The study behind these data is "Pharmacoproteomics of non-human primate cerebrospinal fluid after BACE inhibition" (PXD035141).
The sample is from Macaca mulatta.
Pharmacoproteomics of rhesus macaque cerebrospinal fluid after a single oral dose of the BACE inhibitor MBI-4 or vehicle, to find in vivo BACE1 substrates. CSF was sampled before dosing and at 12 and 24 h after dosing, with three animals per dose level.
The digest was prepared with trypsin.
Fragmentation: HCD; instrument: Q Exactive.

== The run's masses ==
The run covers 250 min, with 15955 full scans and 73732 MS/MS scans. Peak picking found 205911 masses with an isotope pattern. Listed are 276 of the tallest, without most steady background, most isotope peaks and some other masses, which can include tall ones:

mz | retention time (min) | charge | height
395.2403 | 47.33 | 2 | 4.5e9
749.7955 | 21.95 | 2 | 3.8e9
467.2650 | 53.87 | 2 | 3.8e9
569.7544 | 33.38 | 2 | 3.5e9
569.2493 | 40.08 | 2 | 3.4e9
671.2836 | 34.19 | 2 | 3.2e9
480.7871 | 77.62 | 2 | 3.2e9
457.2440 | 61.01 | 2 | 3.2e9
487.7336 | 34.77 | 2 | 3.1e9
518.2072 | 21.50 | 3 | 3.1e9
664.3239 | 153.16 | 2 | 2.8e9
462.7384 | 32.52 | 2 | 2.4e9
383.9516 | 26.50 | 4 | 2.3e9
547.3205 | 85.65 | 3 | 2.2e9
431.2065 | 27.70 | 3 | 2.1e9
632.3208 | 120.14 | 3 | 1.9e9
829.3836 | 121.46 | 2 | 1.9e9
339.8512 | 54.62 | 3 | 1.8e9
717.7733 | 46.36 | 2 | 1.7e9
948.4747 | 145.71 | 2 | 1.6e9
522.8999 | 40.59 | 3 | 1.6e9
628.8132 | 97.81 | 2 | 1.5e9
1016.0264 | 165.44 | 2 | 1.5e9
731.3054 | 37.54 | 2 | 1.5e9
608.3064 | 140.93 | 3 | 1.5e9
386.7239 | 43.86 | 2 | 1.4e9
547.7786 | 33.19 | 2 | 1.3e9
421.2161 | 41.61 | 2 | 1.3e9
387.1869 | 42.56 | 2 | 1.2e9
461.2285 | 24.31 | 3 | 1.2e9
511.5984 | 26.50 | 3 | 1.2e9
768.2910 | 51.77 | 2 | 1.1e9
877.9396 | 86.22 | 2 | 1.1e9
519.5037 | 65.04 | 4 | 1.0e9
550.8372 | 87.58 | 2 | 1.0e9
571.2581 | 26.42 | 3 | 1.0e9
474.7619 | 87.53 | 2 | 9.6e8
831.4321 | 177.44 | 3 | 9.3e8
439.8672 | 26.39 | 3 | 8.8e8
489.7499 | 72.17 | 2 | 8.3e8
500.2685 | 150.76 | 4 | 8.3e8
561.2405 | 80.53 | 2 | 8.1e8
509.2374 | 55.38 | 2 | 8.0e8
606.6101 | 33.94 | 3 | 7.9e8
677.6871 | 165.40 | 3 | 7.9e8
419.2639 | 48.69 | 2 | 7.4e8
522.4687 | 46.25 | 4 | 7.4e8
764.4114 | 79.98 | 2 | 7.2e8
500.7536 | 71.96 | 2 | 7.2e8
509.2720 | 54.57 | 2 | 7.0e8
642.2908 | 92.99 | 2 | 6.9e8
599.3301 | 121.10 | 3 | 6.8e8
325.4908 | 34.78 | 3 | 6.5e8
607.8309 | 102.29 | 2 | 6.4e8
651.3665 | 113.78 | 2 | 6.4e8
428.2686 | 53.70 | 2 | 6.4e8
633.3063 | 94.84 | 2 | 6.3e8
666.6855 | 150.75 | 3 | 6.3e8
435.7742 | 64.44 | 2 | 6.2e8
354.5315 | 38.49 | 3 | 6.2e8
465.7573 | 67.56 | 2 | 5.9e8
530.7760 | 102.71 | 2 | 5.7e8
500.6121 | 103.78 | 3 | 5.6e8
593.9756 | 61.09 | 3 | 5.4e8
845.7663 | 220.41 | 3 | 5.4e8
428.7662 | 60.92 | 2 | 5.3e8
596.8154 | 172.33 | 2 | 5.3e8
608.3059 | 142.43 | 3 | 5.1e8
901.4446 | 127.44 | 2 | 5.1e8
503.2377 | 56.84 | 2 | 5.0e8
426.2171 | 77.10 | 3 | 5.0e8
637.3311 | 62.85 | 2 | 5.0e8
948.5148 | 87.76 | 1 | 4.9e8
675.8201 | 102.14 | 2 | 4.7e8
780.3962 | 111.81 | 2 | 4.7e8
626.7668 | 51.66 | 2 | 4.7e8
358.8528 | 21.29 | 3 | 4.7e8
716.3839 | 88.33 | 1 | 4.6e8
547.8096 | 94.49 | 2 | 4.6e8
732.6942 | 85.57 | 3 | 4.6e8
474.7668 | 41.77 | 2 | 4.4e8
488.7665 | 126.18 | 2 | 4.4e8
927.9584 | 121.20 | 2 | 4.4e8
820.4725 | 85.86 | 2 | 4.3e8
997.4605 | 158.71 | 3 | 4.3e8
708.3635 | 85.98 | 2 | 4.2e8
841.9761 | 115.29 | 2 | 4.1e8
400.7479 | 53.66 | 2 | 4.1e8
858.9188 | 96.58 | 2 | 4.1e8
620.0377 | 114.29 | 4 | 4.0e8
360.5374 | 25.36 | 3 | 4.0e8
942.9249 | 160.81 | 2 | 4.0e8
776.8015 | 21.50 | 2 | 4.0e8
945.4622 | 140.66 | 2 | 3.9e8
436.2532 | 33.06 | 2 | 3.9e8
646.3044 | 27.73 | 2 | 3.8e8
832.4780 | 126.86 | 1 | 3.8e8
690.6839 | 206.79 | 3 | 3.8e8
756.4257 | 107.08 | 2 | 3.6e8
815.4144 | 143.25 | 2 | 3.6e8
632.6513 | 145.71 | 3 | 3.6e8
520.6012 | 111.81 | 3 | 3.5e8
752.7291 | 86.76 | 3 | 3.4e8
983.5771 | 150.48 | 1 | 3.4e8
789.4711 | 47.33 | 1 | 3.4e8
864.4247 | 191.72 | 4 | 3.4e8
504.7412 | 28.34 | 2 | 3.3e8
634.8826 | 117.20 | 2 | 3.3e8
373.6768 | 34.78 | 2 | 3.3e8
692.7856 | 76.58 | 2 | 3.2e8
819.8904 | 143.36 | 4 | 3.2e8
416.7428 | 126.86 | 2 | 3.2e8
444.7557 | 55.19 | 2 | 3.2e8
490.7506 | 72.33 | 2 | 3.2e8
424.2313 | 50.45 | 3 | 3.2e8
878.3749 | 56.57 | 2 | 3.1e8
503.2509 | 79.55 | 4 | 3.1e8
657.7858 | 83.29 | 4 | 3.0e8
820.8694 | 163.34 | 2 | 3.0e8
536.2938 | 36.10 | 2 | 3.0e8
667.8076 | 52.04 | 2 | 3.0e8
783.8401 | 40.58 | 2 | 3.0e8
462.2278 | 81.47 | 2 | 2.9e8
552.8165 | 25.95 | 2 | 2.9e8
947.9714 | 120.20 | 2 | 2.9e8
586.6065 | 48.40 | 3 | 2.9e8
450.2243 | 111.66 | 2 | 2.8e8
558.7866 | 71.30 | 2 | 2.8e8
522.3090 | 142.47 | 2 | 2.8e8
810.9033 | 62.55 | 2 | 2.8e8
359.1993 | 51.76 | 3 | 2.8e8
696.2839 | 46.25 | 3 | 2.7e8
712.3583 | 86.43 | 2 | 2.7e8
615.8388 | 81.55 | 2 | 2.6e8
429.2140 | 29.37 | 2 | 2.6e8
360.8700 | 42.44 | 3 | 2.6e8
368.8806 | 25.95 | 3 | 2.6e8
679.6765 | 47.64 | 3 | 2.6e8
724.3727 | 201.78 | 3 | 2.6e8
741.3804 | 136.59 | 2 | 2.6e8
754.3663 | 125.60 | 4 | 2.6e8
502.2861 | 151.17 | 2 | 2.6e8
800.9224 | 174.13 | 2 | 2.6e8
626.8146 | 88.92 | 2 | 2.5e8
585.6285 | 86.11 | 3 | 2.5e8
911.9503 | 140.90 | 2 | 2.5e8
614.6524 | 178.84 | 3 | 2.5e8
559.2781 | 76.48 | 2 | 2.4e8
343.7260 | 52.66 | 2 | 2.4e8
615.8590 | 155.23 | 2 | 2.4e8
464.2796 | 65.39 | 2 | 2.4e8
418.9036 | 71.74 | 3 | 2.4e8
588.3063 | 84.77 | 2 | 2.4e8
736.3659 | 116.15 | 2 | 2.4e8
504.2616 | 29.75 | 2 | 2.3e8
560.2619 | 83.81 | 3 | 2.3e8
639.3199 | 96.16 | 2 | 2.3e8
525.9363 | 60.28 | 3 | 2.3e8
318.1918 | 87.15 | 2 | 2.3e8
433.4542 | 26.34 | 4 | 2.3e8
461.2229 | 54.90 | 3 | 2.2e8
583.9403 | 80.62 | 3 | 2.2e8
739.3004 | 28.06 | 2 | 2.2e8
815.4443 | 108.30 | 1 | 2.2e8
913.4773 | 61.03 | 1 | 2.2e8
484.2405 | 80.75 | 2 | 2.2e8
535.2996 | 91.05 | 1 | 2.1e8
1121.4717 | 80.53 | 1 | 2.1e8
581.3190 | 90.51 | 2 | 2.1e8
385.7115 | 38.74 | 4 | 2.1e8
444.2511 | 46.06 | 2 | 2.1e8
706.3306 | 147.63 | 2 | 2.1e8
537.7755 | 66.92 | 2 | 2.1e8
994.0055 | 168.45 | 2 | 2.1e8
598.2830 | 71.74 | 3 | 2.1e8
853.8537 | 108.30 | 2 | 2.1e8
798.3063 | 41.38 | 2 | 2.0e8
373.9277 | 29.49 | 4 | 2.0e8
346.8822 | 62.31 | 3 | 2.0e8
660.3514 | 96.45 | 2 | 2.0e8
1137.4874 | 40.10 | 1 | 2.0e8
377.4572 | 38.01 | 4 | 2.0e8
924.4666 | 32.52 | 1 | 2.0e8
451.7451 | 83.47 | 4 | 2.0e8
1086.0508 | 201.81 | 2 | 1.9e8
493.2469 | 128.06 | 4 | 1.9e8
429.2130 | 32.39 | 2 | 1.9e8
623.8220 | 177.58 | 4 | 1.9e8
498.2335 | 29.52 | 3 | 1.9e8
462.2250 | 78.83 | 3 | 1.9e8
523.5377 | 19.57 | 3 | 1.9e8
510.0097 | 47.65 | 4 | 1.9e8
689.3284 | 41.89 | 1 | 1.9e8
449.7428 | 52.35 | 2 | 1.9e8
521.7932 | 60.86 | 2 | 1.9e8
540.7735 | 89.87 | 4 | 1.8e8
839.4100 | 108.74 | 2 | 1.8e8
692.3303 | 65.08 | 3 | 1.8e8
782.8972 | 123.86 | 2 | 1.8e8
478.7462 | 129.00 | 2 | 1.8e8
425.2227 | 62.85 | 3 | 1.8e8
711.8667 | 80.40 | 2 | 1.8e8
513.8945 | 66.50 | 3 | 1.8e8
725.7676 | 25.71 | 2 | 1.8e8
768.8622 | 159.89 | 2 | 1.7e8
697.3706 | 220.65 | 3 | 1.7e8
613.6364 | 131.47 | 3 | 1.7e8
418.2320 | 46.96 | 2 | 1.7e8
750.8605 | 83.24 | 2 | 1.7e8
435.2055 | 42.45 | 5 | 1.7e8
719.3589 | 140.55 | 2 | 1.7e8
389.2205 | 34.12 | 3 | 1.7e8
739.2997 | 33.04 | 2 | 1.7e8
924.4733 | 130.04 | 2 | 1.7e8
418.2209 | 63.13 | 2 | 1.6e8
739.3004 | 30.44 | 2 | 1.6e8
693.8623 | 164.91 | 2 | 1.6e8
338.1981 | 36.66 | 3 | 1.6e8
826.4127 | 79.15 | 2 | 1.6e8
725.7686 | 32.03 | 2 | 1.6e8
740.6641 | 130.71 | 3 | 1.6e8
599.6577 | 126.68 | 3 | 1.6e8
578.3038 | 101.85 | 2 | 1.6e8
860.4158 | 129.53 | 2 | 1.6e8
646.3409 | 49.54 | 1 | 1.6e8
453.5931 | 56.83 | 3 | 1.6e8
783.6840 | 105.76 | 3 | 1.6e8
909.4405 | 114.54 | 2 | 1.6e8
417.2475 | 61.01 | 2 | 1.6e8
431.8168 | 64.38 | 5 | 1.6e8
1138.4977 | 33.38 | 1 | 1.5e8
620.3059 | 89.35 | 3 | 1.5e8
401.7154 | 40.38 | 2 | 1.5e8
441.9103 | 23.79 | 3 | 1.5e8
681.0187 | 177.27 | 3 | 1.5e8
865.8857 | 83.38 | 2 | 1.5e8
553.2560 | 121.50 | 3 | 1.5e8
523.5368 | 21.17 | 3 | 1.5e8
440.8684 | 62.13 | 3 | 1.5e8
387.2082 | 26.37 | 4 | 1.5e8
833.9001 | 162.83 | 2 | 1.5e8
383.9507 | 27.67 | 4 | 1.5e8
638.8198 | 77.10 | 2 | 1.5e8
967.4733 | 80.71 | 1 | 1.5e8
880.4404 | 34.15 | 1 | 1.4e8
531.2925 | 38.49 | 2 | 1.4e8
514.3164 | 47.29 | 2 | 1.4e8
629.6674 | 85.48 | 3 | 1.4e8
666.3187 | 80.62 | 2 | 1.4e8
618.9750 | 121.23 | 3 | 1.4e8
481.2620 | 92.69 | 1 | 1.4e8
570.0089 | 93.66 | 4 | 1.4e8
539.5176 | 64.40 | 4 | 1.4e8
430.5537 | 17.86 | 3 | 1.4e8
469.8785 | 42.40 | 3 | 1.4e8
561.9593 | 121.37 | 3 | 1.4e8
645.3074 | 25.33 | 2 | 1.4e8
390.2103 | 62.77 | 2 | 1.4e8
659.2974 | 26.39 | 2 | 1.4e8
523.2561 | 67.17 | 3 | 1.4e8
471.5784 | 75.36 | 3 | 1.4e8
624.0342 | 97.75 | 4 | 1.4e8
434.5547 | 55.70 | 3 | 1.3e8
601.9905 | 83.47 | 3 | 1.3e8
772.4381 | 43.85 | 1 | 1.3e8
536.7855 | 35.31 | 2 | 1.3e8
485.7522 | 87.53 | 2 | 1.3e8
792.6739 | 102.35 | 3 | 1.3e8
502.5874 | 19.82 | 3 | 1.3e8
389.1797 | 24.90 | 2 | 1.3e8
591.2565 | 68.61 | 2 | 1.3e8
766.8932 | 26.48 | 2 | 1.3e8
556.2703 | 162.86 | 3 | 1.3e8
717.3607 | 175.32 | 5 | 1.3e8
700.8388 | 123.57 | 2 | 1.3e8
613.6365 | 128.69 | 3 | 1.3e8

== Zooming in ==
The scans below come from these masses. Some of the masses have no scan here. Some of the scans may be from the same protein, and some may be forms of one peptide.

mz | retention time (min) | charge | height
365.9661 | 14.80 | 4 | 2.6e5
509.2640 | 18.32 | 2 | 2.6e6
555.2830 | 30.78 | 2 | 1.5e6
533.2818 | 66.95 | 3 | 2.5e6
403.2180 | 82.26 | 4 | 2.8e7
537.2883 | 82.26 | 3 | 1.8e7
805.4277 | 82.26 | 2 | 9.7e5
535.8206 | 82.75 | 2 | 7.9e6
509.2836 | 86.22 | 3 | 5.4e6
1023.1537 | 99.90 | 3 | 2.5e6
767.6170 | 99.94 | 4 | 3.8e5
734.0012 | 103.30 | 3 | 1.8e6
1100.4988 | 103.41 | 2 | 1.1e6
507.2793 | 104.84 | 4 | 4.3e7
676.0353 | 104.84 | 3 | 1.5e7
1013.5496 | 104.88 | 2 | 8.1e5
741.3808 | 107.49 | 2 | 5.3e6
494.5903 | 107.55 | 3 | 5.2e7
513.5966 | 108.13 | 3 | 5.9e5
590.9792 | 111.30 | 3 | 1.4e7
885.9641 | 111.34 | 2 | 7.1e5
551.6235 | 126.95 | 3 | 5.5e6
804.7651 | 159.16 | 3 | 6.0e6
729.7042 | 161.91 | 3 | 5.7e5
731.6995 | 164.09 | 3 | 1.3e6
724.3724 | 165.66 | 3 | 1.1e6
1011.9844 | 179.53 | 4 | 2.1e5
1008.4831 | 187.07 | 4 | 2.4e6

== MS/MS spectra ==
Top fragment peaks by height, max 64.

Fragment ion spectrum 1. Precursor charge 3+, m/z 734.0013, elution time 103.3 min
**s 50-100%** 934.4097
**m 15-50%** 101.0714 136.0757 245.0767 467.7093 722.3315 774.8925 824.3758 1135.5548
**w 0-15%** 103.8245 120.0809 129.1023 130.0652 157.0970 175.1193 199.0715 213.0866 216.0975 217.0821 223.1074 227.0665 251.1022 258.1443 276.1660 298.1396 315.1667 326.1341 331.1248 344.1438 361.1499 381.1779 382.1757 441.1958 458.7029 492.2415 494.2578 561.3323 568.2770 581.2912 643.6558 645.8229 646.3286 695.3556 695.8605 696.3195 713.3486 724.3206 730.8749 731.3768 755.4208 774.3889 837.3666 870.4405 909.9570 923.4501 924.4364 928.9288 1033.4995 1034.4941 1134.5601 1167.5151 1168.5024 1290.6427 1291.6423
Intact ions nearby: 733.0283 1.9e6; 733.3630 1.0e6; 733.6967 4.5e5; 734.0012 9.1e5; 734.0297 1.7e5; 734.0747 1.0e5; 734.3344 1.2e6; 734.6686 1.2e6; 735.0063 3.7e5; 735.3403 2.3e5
Candidate: EDVPPADLSDQVPDTESETR (0.99)
Matched peaks:
- 175.1193: y1
- 276.1660: y2
- 492.2415: y4
- 722.3315: y6
- 837.3666: y7
- 934.4097: y8
- 467.7093: y8^2
- 928.9288: y17^2
- 245.0767: b2
- 344.1438: b3
- 441.1958: b4
- 724.3206: b7
- 924.4364: b9
- 1167.5151: b11
- 458.7029: y8-H2O^2
- 227.0665: b2-H2O
- 326.1341: b3-H2O
- 217.0821: a2
- 696.3195: a7
- 213.0866: internal PD
- 331.1248: internal SDQ
- 381.1779: internal PPAD
- 494.2578: internal PPADL
- 581.2912: internal PPADLS
- 101.0714: Q immonium

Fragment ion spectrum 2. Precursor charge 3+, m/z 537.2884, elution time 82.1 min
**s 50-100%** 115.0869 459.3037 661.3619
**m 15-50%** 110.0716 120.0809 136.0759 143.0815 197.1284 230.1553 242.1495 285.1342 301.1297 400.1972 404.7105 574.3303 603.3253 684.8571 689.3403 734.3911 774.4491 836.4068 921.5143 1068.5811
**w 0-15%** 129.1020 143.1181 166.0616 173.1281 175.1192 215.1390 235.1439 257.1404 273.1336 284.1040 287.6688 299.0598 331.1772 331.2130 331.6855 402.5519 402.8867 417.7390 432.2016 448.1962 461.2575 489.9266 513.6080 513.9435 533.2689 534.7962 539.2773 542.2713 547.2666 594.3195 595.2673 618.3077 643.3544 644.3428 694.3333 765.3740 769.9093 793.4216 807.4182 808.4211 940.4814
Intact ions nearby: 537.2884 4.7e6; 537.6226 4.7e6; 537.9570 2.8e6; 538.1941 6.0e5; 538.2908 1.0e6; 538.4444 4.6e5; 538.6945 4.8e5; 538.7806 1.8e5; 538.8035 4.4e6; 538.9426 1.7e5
Candidate: AAVYHFFISDGVRK (0.99)
Matched peaks:
- 459.3037: y4
- 230.1553: y4^2
- 574.3303: y5
- 287.6688: y5^2
- 661.3619: y6
- 774.4491: y7
- 921.5143: y8
- 461.2575: y8^2
- 1068.5811: y9
- 534.7962: y9^2
- 603.3253: y10^2
- 684.8571: y11^2
- 734.3911: y12^2
- 489.9266: y12^3
- 769.9093: y13^2
- 513.6080: y13^3
- 143.0815: b2
- 242.1495: b3
- 542.2713: b5
- 689.3403: b6
- 836.4068: b7
- 129.1020: y1-H2O
- 643.3544: y6-H2O
- 594.3195: y10-H2O^2
- 115.0869: a2
- 257.1404: internal HF-CO
- 273.1336: internal YH-CO
- 285.1342: internal HF
- 301.1297: internal YH
- 400.1972: internal VYH
- 432.2016: internal HFF
- 448.1962: internal YHF
- 547.2666: internal VYHF
- 595.2673: internal YHFF
- 110.0716: H immonium
- 120.0809: F immonium
- 136.0759: Y immonium
- 513.9435: y13^3 M+1

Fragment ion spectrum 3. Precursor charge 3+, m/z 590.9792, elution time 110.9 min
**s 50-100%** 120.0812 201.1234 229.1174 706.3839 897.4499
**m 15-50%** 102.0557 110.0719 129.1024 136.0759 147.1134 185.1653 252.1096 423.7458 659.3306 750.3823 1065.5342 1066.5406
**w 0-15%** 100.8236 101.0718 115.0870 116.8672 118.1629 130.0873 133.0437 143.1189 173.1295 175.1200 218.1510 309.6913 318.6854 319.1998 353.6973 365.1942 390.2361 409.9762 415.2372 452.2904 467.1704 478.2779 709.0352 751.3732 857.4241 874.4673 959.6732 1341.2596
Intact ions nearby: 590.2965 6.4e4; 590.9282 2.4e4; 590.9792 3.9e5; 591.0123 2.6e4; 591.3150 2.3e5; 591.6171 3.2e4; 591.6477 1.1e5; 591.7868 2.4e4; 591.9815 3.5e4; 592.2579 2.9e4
Candidate: VELLHNPAFC[+57.0215]SLATAK (0.99)
Matched peaks:
- 147.1134: y1
- 218.1510: y2
- 319.1998: y3
- 390.2361: y4
- 750.3823: y7
- 897.4499: y8
- 1065.5342: y10
- 229.1174: b2
- 706.3839: b6
- 353.6973: b6^2
- 874.4673: b8
- 129.1024: y1-H2O
- 130.0873: y1-NH3
- 201.1234: a2
- 252.1096: internal HN
- 365.1942: internal LHN
- 478.2779: internal LLHN
- 102.0557: E immonium
- 110.0719: H immonium
- 120.0812: F immonium
- 133.0437: C(cam) immonium

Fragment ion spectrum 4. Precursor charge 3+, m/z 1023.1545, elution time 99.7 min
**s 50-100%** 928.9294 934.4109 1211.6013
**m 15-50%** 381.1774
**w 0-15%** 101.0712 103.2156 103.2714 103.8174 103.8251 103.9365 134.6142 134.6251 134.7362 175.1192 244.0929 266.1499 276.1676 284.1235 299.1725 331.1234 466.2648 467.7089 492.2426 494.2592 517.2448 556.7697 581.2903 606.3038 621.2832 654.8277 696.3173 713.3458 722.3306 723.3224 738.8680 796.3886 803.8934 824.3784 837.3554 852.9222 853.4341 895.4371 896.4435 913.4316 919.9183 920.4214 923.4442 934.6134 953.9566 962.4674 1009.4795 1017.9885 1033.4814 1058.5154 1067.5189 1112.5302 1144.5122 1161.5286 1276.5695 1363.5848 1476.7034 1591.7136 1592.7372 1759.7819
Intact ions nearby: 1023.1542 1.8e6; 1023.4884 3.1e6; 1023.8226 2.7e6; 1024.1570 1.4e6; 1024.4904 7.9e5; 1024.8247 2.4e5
Compared with scan 1, this peptide measures about 867.46 Da heavier. Recurring here: scan 1's y1, y2, y4, y6, y7, y8, y8^2 and y17^2. Moved by the same mass: that scan's b2 to 1112.5302 (b10 here), b3 to 1211.6013 (b11 here).
Candidate: LGQEGVQREDVPPADLSDQVPDTESETR (0.99)
Matched peaks:
- 175.1192: y1
- 276.1676: y2
- 492.2426: y4
- 621.2832: y5
- 722.3306: y6
- 837.3554: y7
- 934.4109: y8
- 467.7089: y8^2
- 1033.4814: y9
- 517.2448: y9^2
- 1161.5286: y10
- 1276.5695: y11
- 1363.5848: y12
- 1476.7034: y13
- 1591.7136: y14
- 1759.7819: y16
- 928.9294: y17^2
- 299.1725: b3
- 1112.5302: b10
- 556.7697: b10^2
- 1211.6013: b11
- 606.3038: b11^2
- 654.8277: b12^2
- 738.8680: b14^2
- 796.3886: b15^2
- 852.9222: b16^2
- 896.4435: b17^2
- 953.9566: b18^2
- 1017.9885: b19^2
- 1067.5189: b20^2
- 1144.5122: y10-NH3
- 919.9183: y17-H2O^2
- 920.4214: y17-NH3^2
- 1009.4795: b19-NH3^2
- 1058.5154: b20-H2O^2
- 244.0929: internal DQ
- 266.1499: internal PPA
- 284.1235: internal PAD
- 331.1234: internal SDQ
- 381.1774: internal PPAD
- 494.2592: internal PPADL
- 581.2903: internal PPADLS
- 101.0712: Q immonium

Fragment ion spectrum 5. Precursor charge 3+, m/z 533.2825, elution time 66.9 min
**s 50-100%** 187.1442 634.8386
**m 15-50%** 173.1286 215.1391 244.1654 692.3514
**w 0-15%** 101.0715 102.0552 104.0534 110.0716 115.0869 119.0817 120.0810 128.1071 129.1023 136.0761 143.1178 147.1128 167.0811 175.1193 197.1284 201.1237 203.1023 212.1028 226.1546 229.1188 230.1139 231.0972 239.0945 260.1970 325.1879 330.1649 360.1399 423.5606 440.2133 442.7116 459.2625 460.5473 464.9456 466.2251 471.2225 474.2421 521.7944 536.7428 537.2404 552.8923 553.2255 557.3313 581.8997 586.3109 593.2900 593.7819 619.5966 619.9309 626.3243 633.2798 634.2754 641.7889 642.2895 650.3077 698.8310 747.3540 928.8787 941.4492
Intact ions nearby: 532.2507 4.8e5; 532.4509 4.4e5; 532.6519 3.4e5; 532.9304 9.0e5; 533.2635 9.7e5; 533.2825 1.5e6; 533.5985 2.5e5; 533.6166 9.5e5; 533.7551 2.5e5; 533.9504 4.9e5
Candidate: TLDPERLGQEGVQR (0.90)
Matched peaks:
- 175.1193: y1
- 459.2625: y4
- 521.7944: y9^2
- 586.3109: y10^2
- 634.8386: y11^2
- 423.5606: y11^3
- 692.3514: y12^2
- 215.1391: b2
- 330.1649: b3
- 626.3243: y11-NH3^2
- 197.1284: b2-H2O
- 187.1442: a2
- 201.1237: internal LD-CO
- 229.1188: internal LD
- 101.0715: Q immonium
- 102.0552: E immonium

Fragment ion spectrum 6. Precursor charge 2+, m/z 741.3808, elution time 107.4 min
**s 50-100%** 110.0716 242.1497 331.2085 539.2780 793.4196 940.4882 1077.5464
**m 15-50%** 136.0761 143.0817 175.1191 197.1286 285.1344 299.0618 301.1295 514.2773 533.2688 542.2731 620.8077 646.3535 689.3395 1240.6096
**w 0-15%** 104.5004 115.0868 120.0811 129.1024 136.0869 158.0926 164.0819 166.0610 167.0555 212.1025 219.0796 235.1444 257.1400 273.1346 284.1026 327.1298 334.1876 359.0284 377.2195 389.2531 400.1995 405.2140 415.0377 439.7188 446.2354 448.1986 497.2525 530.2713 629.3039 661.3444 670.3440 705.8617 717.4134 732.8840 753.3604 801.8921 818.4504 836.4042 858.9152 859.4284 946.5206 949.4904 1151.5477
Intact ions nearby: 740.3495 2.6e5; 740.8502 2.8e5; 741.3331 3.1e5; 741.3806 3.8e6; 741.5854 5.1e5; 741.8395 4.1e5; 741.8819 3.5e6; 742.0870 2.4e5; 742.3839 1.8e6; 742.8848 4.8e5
Compared with scan 2, this peptide measures about 128.10 Da lighter. Recurring here: scan 2's b2, b3, b5, b6 and b7. Moved by the same mass: that scan's y4 to 331.2085 (y3 here), y5 to 446.2354 (y4 here), y6 to 533.2688 (y5 here), y7 to 646.3535 (y6 here), y8 to 793.4196 (y7 here).
Candidate: AAVYHFFISDGVR (0.99)
Matched peaks:
- 175.1191: y1
- 331.2085: y3
- 446.2354: y4
- 533.2688: y5
- 646.3535: y6
- 793.4196: y7
- 940.4882: y8
- 1077.5464: y9
- 539.2780: y9^2
- 1240.6096: y10
- 620.8077: y10^2
- 670.3440: y11^2
- 705.8617: y12^2
- 143.0817: b2
- 242.1497: b3
- 405.2140: b4
- 542.2731: b5
- 689.3395: b6
- 836.4042: b7
- 949.4904: b8
- 1151.5477: b10
- 158.0926: y1-NH3
- 530.2713: y9-H2O^2
- 661.3444: y11-H2O^2
- 115.0868: a2
- 377.2195: a4
- 514.2773: a5
- 257.1400: internal HF-CO
- 273.1346: internal YH-CO
- 285.1344: internal HF
- 301.1295: internal YH
- 400.1995: internal VYH
- 448.1986: internal YHF
- 110.0716: H immonium
- 120.0811: F immonium
- 136.0761: Y immonium

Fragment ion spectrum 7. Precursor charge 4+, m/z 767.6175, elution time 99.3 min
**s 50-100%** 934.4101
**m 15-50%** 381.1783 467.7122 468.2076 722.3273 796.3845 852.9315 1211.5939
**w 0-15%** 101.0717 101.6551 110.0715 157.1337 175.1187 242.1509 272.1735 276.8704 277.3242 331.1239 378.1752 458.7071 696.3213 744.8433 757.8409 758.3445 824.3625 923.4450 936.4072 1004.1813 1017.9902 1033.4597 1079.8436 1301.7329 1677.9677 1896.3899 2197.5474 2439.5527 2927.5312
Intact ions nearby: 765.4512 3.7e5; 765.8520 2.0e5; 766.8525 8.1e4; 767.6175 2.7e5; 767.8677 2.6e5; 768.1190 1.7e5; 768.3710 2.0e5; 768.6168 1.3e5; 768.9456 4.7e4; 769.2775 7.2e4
Same neutral mass as scan 4, at another charge and at about the same time. Recurring here: that scan's b15^2, b16^2, b19^2, y1, y6, y8, y8^2 and y9.
Candidate: LGQEGVQREDVPPADLSDQVPDTESETR (0.90)
Matched peaks:
- 175.1187: y1
- 722.3273: y6
- 934.4101: y8
- 467.7122: y8^2
- 1033.4597: y9
- 1211.5939: b11
- 796.3845: b15^2
- 852.9315: b16^2
- 1017.9902: b19^2
- 458.7071: y8-H2O^2
- 468.2076: b5-NH3
- 331.1239: internal SDQ
- 381.1783: internal PPAD
- 101.0717: Q immonium

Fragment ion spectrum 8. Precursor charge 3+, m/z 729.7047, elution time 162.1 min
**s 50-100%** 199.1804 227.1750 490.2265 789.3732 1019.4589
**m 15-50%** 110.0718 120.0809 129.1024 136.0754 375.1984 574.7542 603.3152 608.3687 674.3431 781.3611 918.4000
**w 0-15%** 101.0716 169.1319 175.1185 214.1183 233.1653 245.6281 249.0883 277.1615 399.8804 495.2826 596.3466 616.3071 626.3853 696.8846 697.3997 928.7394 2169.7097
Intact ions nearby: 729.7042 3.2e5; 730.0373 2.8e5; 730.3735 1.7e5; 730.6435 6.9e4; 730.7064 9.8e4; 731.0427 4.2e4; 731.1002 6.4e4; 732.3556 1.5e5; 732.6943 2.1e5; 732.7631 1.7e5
Candidate: ILLQGTPVAQM[+15.9949]TEDAIDAER (0.99)
Matched peaks:
- 175.1185: y1
- 375.1984: y3
- 490.2265: y4
- 674.3431: y6
- 789.3732: y7
- 1019.4589: y9
- 781.3611: y14^2
- 227.1750: b2
- 626.3853: b6
- 199.1804: a2
- 249.0883: internal M[+15.9949]T
- 101.0716: Q immonium

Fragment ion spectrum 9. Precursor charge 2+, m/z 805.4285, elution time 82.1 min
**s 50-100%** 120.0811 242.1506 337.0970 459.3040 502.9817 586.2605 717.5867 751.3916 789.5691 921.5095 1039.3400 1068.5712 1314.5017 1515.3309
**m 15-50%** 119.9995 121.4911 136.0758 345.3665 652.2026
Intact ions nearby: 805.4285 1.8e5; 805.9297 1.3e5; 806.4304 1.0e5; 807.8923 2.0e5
Same neutral mass as scan 2, at another charge and at about the same time. Recurring here: scan 2's b3, y4, y8 and y9.
Candidate: AAVYHFFISDGVRK (0.90)
Matched peaks:
- 459.3040: y4
- 921.5095: y8
- 1068.5712: y9
- 242.1506: b3
- 120.0811: F immonium
- 136.0758: Y immonium

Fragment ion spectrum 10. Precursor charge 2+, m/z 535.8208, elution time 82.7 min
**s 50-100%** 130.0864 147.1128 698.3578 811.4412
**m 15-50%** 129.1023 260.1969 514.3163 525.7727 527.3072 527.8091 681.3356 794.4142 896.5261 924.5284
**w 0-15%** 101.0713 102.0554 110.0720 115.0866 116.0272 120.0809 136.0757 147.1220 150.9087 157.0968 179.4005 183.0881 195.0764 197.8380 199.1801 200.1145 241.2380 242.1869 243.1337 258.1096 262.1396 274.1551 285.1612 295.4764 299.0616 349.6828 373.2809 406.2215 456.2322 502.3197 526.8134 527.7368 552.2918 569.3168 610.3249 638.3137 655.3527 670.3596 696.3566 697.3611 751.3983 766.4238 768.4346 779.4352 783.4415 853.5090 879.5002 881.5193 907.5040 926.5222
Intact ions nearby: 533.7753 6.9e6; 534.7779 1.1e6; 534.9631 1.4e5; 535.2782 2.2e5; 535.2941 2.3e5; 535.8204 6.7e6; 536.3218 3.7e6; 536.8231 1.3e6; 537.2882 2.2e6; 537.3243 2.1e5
Candidate: [+43.0058]-RQGALELIK (0.80) / something unlisted (0.20)
Matched peaks:
- 147.1128: y1
- 260.1969: y2
- 373.2809: y3
- 502.3197: y4
- 200.1145: b1
- 456.2322: b4
- 569.3168: b5
- 285.1612: b5^2
- 698.3578: b6
- 349.6828: b6^2
- 811.4412: b7
- 406.2215: b7^2
- 924.5284: b8
- 129.1023: y1-H2O
- 130.0864: y1-NH3
- 242.1869: y2-H2O
- 853.5090: y8-H2O
- 552.2918: b5-NH3
- 681.3356: b6-NH3
- 794.4142: b7-NH3
- 907.5040: b8-NH3
- 670.3596: a6
- 783.4415: a7
- 896.5261: a8
- 526.8134: precursor-H2O^2
- 527.3072: precursor-NH3^2
- 243.1337: internal LE
- 101.0713: Q immonium
- 102.0554: E immonium
- 527.8091: precursor-NH3^2 M+1

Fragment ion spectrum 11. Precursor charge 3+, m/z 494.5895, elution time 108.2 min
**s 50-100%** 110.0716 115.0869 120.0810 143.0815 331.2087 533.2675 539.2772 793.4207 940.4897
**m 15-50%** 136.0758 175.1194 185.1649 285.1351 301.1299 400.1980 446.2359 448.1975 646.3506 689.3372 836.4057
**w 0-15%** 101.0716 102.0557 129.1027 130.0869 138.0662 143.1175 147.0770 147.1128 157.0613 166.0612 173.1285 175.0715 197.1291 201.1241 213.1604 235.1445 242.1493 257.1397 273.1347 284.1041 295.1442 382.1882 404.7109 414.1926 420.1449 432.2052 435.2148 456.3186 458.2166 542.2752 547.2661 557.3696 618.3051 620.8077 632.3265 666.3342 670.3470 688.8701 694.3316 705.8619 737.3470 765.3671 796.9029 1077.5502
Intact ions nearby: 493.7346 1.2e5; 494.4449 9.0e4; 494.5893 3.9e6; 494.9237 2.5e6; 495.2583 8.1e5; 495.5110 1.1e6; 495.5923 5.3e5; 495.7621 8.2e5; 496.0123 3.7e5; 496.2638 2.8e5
The same neutral mass as scan 6, at another charge. Shared peaks include that scan's y6, y7, y8, y9, y9^2, y10^2, y11^2 and y12^2.
Candidate: AAVYHFFISDGVR (0.99)
Matched peaks:
- 175.1194: y1
- 331.2087: y3
- 446.2359: y4
- 533.2675: y5
- 646.3506: y6
- 793.4207: y7
- 940.4897: y8
- 1077.5502: y9
- 539.2772: y9^2
- 620.8077: y10^2
- 670.3470: y11^2
- 705.8619: y12^2
- 143.0815: b2
- 242.1493: b3
- 542.2752: b5
- 689.3372: b6
- 836.4057: b7
- 115.0869: a2
- 173.1285: internal IS-CO
- 201.1241: internal IS
- 257.1397: internal HF-CO
- 273.1347: internal YH-CO
- 285.1351: internal HF
- 295.1442: internal FF
- 301.1299: internal YH
- 400.1980: internal VYH
- 432.2052: internal HFF
- 448.1975: internal YHF
- 547.2661: internal VYHF
- 110.0716: H immonium
- 120.0810: F immonium
- 136.0758: Y immonium

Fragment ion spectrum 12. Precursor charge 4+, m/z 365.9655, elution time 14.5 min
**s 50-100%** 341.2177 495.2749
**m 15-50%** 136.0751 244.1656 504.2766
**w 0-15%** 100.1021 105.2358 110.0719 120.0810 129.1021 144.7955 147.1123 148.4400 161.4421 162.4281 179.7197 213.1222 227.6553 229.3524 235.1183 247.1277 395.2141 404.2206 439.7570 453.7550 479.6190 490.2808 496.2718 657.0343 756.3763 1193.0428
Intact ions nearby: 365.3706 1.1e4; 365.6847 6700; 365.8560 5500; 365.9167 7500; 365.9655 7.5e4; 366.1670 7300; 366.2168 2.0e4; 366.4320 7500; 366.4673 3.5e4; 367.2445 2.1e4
Candidate: RRHQQTVTIPPK (0.99)
Matched peaks:
- 147.1123: y1
- 244.1656: y2
- 341.2177: y3
- 227.6553: y4^2
- 404.2206: b6^2
- 453.7550: b7^2
- 504.2766: b8^2
- 129.1021: y1-H2O
- 395.2141: b6-H2O^2
- 495.2749: b8-H2O^2
- 110.0719: H immonium

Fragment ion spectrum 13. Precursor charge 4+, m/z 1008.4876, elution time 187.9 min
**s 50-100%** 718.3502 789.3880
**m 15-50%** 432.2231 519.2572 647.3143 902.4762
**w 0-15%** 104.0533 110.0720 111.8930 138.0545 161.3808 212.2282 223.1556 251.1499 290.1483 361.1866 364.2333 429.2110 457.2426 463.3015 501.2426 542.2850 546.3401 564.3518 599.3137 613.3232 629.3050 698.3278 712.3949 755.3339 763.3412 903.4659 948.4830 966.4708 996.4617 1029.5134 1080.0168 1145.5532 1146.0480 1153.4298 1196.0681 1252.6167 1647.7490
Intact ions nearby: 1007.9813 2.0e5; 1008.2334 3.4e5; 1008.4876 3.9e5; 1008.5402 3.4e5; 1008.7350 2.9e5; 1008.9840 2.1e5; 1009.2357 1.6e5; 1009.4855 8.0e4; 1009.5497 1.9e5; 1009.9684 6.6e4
Candidate: HLIVTPSGC[+57.0215]GEQNMITMTPTVIAVHYLDETEQWEK picked at isotope +3 (0.50) / HLIVTPSGC[+57.0215]GEQN[+0.9840]MITMTPTVIAVHYLDETEQWEK picked at isotope +2 (0.30) / HLIVTPSGC[+57.0215]GEQ[+0.9840]NMITMTPTVIAVHYLDETEQWEK picked at isotope +2 (0.10)
The 1 Da shift has two readings: isotope or deamidation.
Matched peaks (best match):
- 1647.7490: y13
- 1029.5134: y17^2
- 1080.0168: y18^2
- 1145.5532: y19^2
- 1196.0681: y20^2
- 1252.6167: y21^2
- 251.1499: b2
- 364.2333: b3
- 463.3015: b4
- 564.3518: b5
- 546.3401: b5-H2O
- 223.1556: a2
- 104.0533: M immonium
- 110.0720: H immonium
- 1146.0480: y19^2 M+1

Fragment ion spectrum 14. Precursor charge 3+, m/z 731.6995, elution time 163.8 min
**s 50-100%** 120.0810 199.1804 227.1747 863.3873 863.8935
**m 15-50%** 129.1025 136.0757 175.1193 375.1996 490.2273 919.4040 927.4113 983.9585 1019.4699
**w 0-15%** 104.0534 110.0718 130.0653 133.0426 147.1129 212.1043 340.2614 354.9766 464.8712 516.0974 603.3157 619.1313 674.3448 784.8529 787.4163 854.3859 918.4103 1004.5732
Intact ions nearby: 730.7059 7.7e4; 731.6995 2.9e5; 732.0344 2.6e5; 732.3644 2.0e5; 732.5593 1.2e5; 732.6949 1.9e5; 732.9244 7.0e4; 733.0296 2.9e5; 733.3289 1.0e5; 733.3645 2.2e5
Candidate: ILLQGTPVAQMTEDAIDAER, carrying a sodium ion in place of a proton (+21.982 Da) at an undetermined site (0.40) / something unlisted (0.60)
Matched peaks:
- 175.1193: y1
- 375.1996: y3
- 490.2273: y4
- 603.3157: y5
- 674.3448: y6
- 863.3873: y16^2
- 927.4113: y17^2
- 983.9585: y18^2
- 227.1747: b2
- 340.2614: b3
- 854.3859: y16-H2O^2
- 918.4103: y17-H2O^2
- 1004.5732: b10-NH3
- 199.1804: a2
- 104.0534: M immonium
- 863.8935: y16^2 M+1

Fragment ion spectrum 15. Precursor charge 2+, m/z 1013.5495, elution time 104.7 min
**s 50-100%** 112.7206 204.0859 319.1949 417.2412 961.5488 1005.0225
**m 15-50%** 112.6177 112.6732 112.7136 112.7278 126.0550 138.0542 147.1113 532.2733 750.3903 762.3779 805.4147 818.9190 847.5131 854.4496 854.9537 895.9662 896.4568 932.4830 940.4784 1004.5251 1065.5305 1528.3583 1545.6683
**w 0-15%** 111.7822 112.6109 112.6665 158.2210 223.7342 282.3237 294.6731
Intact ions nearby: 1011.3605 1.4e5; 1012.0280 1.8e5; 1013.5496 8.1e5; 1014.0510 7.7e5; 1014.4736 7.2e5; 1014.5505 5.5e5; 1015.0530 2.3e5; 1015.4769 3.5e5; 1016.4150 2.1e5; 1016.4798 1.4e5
Relative to scan 3, the neutral mass is about 255.17 Da heavier. The peaks in common include scan 3's y1, y3, y7 and y10. Shifted by that mass: that scan's b6 to 961.5488 (b8 here).
Candidate: VRVELLHNPAFC[+57.0215]SLATAK (0.90)
Matched peaks:
- 147.1113: y1
- 319.1949: y3
- 750.3903: y7
- 1065.5305: y10
- 847.5131: b7
- 961.5488: b8
- 762.3779: b13^2
- 818.9190: b14^2
- 854.4496: b15^2
- 940.4784: b17^2
- 895.9662: b16-H2O^2
- 896.4568: b16-NH3^2
- 1004.5251: precursor-H2O^2
- 1005.0225: precursor-NH3^2
- 854.9537: b15^2 M+1

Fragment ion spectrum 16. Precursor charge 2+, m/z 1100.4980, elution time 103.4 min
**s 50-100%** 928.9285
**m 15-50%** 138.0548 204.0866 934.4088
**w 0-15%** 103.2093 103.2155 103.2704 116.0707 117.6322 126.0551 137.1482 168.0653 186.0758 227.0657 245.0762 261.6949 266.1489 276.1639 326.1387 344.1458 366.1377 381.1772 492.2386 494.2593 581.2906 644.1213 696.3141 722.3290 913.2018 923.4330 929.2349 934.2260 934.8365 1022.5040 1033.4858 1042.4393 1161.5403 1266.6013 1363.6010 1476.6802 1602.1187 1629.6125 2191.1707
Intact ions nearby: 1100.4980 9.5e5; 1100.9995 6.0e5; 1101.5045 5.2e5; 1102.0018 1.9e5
The same neutral mass as scan 1, in a different charge state and at about the same time. Recurring here: scan 1's b2, b3, y2, y4, y6, y8 and y17^2.
Candidate: EDVPPADLSDQVPDTESETR (0.99)
Matched peaks:
- 276.1639: y2
- 492.2386: y4
- 722.3290: y6
- 934.4088: y8
- 1033.4858: y9
- 1161.5403: y10
- 1363.6010: y12
- 1476.6802: y13
- 928.9285: y17^2
- 245.0762: b2
- 344.1458: b3
- 1266.6013: b12
- 227.0657: b2-H2O
- 326.1387: b3-H2O
- 266.1489: internal PPA
- 381.1772: internal PPAD
- 494.2593: internal PPADL
- 581.2906: internal PPADLS

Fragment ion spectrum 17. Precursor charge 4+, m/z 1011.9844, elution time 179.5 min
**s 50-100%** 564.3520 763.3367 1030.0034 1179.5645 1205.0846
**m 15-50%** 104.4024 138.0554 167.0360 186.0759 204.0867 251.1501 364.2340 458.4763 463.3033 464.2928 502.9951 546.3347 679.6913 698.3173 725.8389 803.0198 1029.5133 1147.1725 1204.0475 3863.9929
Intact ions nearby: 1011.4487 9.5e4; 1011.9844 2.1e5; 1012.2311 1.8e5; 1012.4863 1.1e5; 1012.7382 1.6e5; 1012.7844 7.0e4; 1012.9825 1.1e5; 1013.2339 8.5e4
Candidate: HLIVTPSGC[+57.0215]GEQNM[+15.9949]ITMTPTVIAVHYLDETEQWEK picked at isotope +1 (0.25) / HLIVTPSGC[+57.0215]GEQNMITM[+15.9949]TPTVIAVHYLDETEQWEK picked at isotope +1 (0.25) / something unlisted (0.50)
These differ only in where the modification sits.
Matched peaks (best match):
- 1029.5133: y17^2
- 251.1501: b2
- 364.2340: b3
- 463.3033: b4
- 564.3520: b5
- 546.3347: b5-H2O

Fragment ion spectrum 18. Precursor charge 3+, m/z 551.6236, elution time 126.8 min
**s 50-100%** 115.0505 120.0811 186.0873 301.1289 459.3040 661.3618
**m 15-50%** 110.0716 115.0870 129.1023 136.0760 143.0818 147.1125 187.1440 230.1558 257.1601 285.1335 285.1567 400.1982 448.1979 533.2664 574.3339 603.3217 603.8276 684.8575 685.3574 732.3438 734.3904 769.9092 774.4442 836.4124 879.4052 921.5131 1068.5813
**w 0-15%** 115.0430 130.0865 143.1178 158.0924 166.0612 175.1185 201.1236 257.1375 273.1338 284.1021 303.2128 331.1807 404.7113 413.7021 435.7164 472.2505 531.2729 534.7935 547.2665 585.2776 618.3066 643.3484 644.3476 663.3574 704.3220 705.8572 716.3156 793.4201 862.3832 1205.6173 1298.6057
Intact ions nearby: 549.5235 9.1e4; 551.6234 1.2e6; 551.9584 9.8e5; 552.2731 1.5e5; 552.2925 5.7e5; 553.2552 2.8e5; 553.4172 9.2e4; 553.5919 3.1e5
Against scan 2, this peptide measures about 43.01 Da heavier. The peaks in common include that scan's y7, y8, y9, y9^2, y10^2, y11^2, y12^2 and y13^2. Moved by the same mass: that scan's b2 to 186.0873, b3 to 285.1567, b5 to 585.2776, b6 to 732.3438, b7 to 879.4052.
Candidate: [+43.0058]-AAVYHFFISDGVRK (0.90)
Matched peaks:
- 147.1125: y1
- 303.2128: y2
- 459.3040: y4
- 230.1558: y4^2
- 574.3339: y5
- 661.3618: y6
- 331.1807: y6^2
- 774.4442: y7
- 921.5131: y8
- 1068.5813: y9
- 534.7935: y9^2
- 603.3217: y10^2
- 684.8575: y11^2
- 734.3904: y12^2
- 769.9092: y13^2
- 115.0505: b1
- 186.0873: b2
- 285.1567: b3
- 585.2776: b5
- 732.3438: b6
- 879.4052: b7
- 129.1023: y1-H2O
- 130.0865: y1-NH3
- 643.3484: y6-H2O
- 158.0924: a2
- 257.1601: a3
- 201.1236: internal IS
- 257.1375: internal HF-CO
- 273.1338: internal YH-CO
- 285.1335: internal HF
- 301.1289: internal YH
- 400.1982: internal VYH
- 448.1979: internal YHF
- 547.2665: internal VYHF
- 110.0716: H immonium
- 120.0811: F immonium
- 136.0760: Y immonium
- 603.8276: y10^2 M+1
- 685.3574: y11^2 M+1

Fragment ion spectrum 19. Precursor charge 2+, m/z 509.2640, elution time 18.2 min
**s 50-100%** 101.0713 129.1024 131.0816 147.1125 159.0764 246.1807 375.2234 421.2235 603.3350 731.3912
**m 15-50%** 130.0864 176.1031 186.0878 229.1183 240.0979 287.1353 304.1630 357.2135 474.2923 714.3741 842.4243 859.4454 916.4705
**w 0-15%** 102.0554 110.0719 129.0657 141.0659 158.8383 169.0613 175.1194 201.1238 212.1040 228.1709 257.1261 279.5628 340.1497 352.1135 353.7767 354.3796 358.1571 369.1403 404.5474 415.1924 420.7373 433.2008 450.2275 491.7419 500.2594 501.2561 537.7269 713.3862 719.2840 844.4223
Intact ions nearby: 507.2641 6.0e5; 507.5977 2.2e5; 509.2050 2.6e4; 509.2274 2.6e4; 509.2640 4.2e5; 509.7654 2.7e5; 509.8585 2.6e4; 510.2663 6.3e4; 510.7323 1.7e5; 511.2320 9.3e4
Candidate: TGQQEVEVK (0.99)
Matched peaks:
- 147.1125: y1
- 246.1807: y2
- 375.2234: y3
- 474.2923: y4
- 603.3350: y5
- 731.3912: y6
- 859.4454: y7
- 916.4705: y8
- 159.0764: b2
- 287.1353: b3
- 415.1924: b4
- 129.1024: y1-H2O
- 130.0864: y1-NH3
- 228.1709: y2-H2O
- 357.2135: y3-H2O
- 713.3862: y6-H2O
- 842.4243: y7-NH3
- 421.2235: y7-H2O^2
- 450.2275: y8-NH3^2
- 141.0659: b2-H2O
- 131.0816: a2
- 500.2594: precursor-H2O^2
- 186.0878: internal GQ
- 201.1238: internal EV-CO
- 229.1183: internal EV
- 257.1261: internal QQ
- 340.1497: internal EVE-H2O
- 358.1571: internal EVE
- 101.0713: Q immonium
- 102.0554: E immonium

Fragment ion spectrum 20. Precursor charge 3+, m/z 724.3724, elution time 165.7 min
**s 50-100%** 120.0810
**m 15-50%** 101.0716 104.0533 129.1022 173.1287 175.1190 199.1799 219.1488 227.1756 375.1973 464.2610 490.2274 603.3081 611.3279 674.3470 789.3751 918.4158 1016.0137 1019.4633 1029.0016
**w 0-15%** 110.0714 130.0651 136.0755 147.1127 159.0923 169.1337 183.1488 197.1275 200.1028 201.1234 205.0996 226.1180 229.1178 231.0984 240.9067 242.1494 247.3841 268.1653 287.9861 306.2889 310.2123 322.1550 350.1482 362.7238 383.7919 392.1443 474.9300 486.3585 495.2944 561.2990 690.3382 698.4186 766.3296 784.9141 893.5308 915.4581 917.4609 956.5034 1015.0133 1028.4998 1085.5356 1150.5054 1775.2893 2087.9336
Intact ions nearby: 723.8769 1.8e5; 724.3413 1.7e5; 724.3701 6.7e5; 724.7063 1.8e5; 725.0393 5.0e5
Relative to scan 8, the neutral mass is about 16.00 Da lighter. Shared peaks include that scan's b2, y1, y3, y4, y6, y7 and y9.
Candidate: ILLQGTPVAQMTEDAIDAER (0.99)
Matched peaks:
- 175.1190: y1
- 375.1973: y3
- 490.2274: y4
- 603.3081: y5
- 674.3470: y6
- 789.3751: y7
- 918.4158: y8
- 1019.4633: y9
- 1150.5054: y10
- 227.1756: b2
- 199.1799: a2
- 268.1653: internal PVA
- 101.0716: Q immonium
- 104.0533: M immonium

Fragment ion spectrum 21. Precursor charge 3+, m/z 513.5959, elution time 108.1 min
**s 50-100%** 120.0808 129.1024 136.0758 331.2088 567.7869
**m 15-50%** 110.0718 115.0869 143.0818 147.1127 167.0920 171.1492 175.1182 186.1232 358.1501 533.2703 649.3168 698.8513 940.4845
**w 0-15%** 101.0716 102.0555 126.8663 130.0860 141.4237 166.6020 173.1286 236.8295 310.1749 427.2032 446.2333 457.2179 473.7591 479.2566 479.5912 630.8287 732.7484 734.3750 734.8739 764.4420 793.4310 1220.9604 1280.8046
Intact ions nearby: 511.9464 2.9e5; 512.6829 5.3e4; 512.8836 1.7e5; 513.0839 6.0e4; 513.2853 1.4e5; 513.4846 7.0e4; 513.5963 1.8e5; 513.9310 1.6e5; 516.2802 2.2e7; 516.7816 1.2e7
Relative to scan 6, the neutral mass is about 57.02 Da heavier. Recurring here: that scan's b2, y1, y3, y4, y5, y7 and y8. Moved by the same mass, divided by the ion's charge: that scan's y9^2 to 567.7869, y10^2 to 649.3168, y11^2 to 698.8513, y12^2 to 734.3750.
Candidate: AAVYH[+57.0215]FFISDGVR (0.90)
Matched peaks:
- 175.1182: y1
- 331.2088: y3
- 446.2333: y4
- 533.2703: y5
- 793.4310: y7
- 940.4845: y8
- 567.7869: y9^2
- 649.3168: y10^2
- 698.8513: y11^2
- 734.3750: y12^2
- 143.0818: b2
- 115.0869: a2
- 358.1501: internal YH[+57.0215]
- 457.2179: internal VYH[+57.0215]
- 110.0718: H immonium
- 120.0808: F immonium
- 136.0758: Y immonium
- 734.8739: y12^2 M+1

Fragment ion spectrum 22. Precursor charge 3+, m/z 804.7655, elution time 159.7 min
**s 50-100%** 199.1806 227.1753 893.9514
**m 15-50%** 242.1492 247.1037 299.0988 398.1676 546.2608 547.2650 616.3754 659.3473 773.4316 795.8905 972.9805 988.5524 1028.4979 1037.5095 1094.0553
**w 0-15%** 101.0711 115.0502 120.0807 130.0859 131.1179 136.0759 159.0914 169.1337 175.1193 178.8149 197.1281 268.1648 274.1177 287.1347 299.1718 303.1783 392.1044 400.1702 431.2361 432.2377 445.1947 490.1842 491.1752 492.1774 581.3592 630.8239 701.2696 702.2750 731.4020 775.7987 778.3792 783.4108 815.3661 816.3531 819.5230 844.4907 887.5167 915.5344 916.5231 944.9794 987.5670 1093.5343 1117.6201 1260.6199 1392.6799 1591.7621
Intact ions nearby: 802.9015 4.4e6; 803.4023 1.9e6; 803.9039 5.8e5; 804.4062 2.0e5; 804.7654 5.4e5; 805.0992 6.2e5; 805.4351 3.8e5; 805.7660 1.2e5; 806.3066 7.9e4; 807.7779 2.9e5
Compared with scan 20, the neutral mass is about 241.18 Da heavier. Recurring here: scan 20's b2. Shifted by that mass: scan 20's y3 to 616.3754 (y5 here), y4 to 731.4020 (y6 here), y5 to 844.4907 (y7 here), y6 to 915.5344 (y8 here).
Candidate: ILLQGTPVAQMTEDAIDAERLK (0.90)
Matched peaks:
- 616.3754: y5
- 731.4020: y6
- 844.4907: y7
- 915.5344: y8
- 630.8239: y11^2
- 795.8905: y14^2
- 893.9514: y16^2
- 972.9805: y18^2
- 227.1753: b2
- 130.0859: y1-NH3
- 1028.4979: y19-NH3^2
- 199.1806: a2
- 169.1337: internal PV-CO
- 197.1281: internal PV
- 242.1492: internal LQ
- 268.1648: internal PVA
- 287.1347: internal QGT
- 299.1718: internal LQG
- 101.0711: Q immonium

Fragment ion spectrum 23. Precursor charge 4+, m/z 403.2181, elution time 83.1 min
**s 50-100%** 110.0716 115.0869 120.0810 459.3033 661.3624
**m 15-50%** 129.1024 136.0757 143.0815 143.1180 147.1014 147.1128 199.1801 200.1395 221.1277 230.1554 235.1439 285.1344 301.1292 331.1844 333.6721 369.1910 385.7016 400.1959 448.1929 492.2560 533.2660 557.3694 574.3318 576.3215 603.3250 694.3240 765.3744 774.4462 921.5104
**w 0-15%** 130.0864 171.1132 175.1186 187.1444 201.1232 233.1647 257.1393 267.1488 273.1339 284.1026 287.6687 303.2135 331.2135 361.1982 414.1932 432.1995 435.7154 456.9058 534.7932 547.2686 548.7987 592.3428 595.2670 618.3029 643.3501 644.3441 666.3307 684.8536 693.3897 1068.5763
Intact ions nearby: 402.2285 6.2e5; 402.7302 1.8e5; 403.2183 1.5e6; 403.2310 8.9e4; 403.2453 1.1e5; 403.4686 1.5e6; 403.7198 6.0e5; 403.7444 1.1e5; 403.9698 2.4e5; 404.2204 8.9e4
Same neutral mass as scan 2, at another charge. Shared peaks include that scan's y5^2, y6, y7, y8, y9, y9^2, y10^2 and y11^2.
Candidate: AAVYHFFISDGVRK (0.99)
Matched peaks:
- 147.1128: y1
- 303.2135: y2
- 459.3033: y4
- 230.1554: y4^2
- 574.3318: y5
- 287.6687: y5^2
- 661.3624: y6
- 331.1844: y6^2
- 221.1277: y6^3
- 774.4462: y7
- 921.5104: y8
- 1068.5763: y9
- 534.7932: y9^2
- 603.3250: y10^2
- 684.8536: y11^2
- 456.9058: y11^3
- 143.0815: b2
- 129.1024: y1-H2O
- 130.0864: y1-NH3
- 643.3501: y6-H2O
- 115.0869: a2
- 143.1180: internal AV-CO
- 171.1132: internal AV
- 201.1232: internal IS
- 257.1393: internal HF-CO
- 273.1339: internal YH-CO
- 285.1344: internal HF
- 301.1292: internal YH
- 400.1959: internal VYH
- 432.1995: internal HFF
- 547.2686: internal VYHF
- 595.2670: internal YHFF
- 110.0716: H immonium
- 120.0810: F immonium
- 136.0757: Y immonium

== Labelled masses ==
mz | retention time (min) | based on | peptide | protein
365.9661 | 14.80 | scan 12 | RRHQQTVTIPPK | Complement C3 (H9EXI6)
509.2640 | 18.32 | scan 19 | TGQQEVEVK | Complement C3 (H9EXI6)
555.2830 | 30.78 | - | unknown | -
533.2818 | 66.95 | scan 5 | TLDPERLGQEGVQR | Complement C3 (H9EXI6)
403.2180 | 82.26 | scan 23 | AAVYHFFISDGVRK | Complement C3 (H9EXI6)
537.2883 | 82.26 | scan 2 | AAVYHFFISDGVRK | Complement C3 (H9EXI6)
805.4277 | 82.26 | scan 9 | AAVYHFFISDGVRK | Complement C3 (H9EXI6)
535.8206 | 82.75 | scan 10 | [+43.0058]-RQGALELIK (uncertain) | Complement C3 (H9EXI6), if the peptide is right
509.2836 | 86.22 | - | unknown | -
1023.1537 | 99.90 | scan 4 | LGQEGVQREDVPPADLSDQVPDTESETR | Complement C3 (H9EXI6)
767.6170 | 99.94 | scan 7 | LGQEGVQREDVPPADLSDQVPDTESETR | Complement C3 (H9EXI6)
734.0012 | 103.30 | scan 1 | EDVPPADLSDQVPDTESETR | Complement C3 (H9EXI6)
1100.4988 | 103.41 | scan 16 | EDVPPADLSDQVPDTESETR | Complement C3 (H9EXI6)
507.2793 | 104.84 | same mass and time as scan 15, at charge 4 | VRVELLHNPAFC[+57.0215]SLATAK | Complement C3 (H9EXI6)
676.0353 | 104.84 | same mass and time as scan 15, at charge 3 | VRVELLHNPAFC[+57.0215]SLATAK | Complement C3 (H9EXI6)
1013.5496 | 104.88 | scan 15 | VRVELLHNPAFC[+57.0215]SLATAK | Complement C3 (H9EXI6)
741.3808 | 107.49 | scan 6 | AAVYHFFISDGVR | Complement C3 (H9EXI6)
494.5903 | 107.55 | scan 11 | AAVYHFFISDGVR | Complement C3 (H9EXI6)
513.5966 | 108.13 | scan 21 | AAVYH[+57.0215]FFISDGVR | Complement C3 (H9EXI6)
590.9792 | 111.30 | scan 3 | VELLHNPAFC[+57.0215]SLATAK | Complement C3 (H9EXI6)
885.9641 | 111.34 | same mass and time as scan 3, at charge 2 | VELLHNPAFC[+57.0215]SLATAK | Complement C3 (H9EXI6)
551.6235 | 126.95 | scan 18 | [+43.0058]-AAVYHFFISDGVRK | Complement C3 (H9EXI6)
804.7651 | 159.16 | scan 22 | ILLQGTPVAQMTEDAIDAERLK | Complement C3 (H9EXI6)
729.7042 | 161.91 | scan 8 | ILLQGTPVAQM[+15.9949]TEDAIDAER | Complement C3 (H9EXI6)
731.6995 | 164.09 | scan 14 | ILLQGTPVAQMTEDAIDAER, carrying a sodium ion in place of a proton (+21.982 Da) at an undetermined site (only a guess) | Complement C3 (H9EXI6), if the peptide is right
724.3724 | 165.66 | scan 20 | ILLQGTPVAQMTEDAIDAER | Complement C3 (H9EXI6)
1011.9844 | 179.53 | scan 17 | HLIVTPSGC[+57.0215]GEQNM[+15.9949]ITMTPTVIAVHYLDETEQWEK picked at isotope +1 (only a guess) | Complement C3 (H9EXI6), if the peptide is right
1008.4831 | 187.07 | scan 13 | HLIVTPSGC[+57.0215]GEQNMITMTPTVIAVHYLDETEQWEK picked at isotope +3 (uncertain) | Complement C3 (H9EXI6)

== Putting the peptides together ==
- Scans 1, 2, 3, 4, 5, 6, 7, 8, 9, 11, 12, 13, 15, 16, 18, 19, 20, 21, 22 and 23: 12 peptides of Complement C3 (C3, H9EXI6). These scans cover residues 862-891, 905-927 and 946-1036 of its 1663 residues. Scans 10, 14 and 17 may belong here too.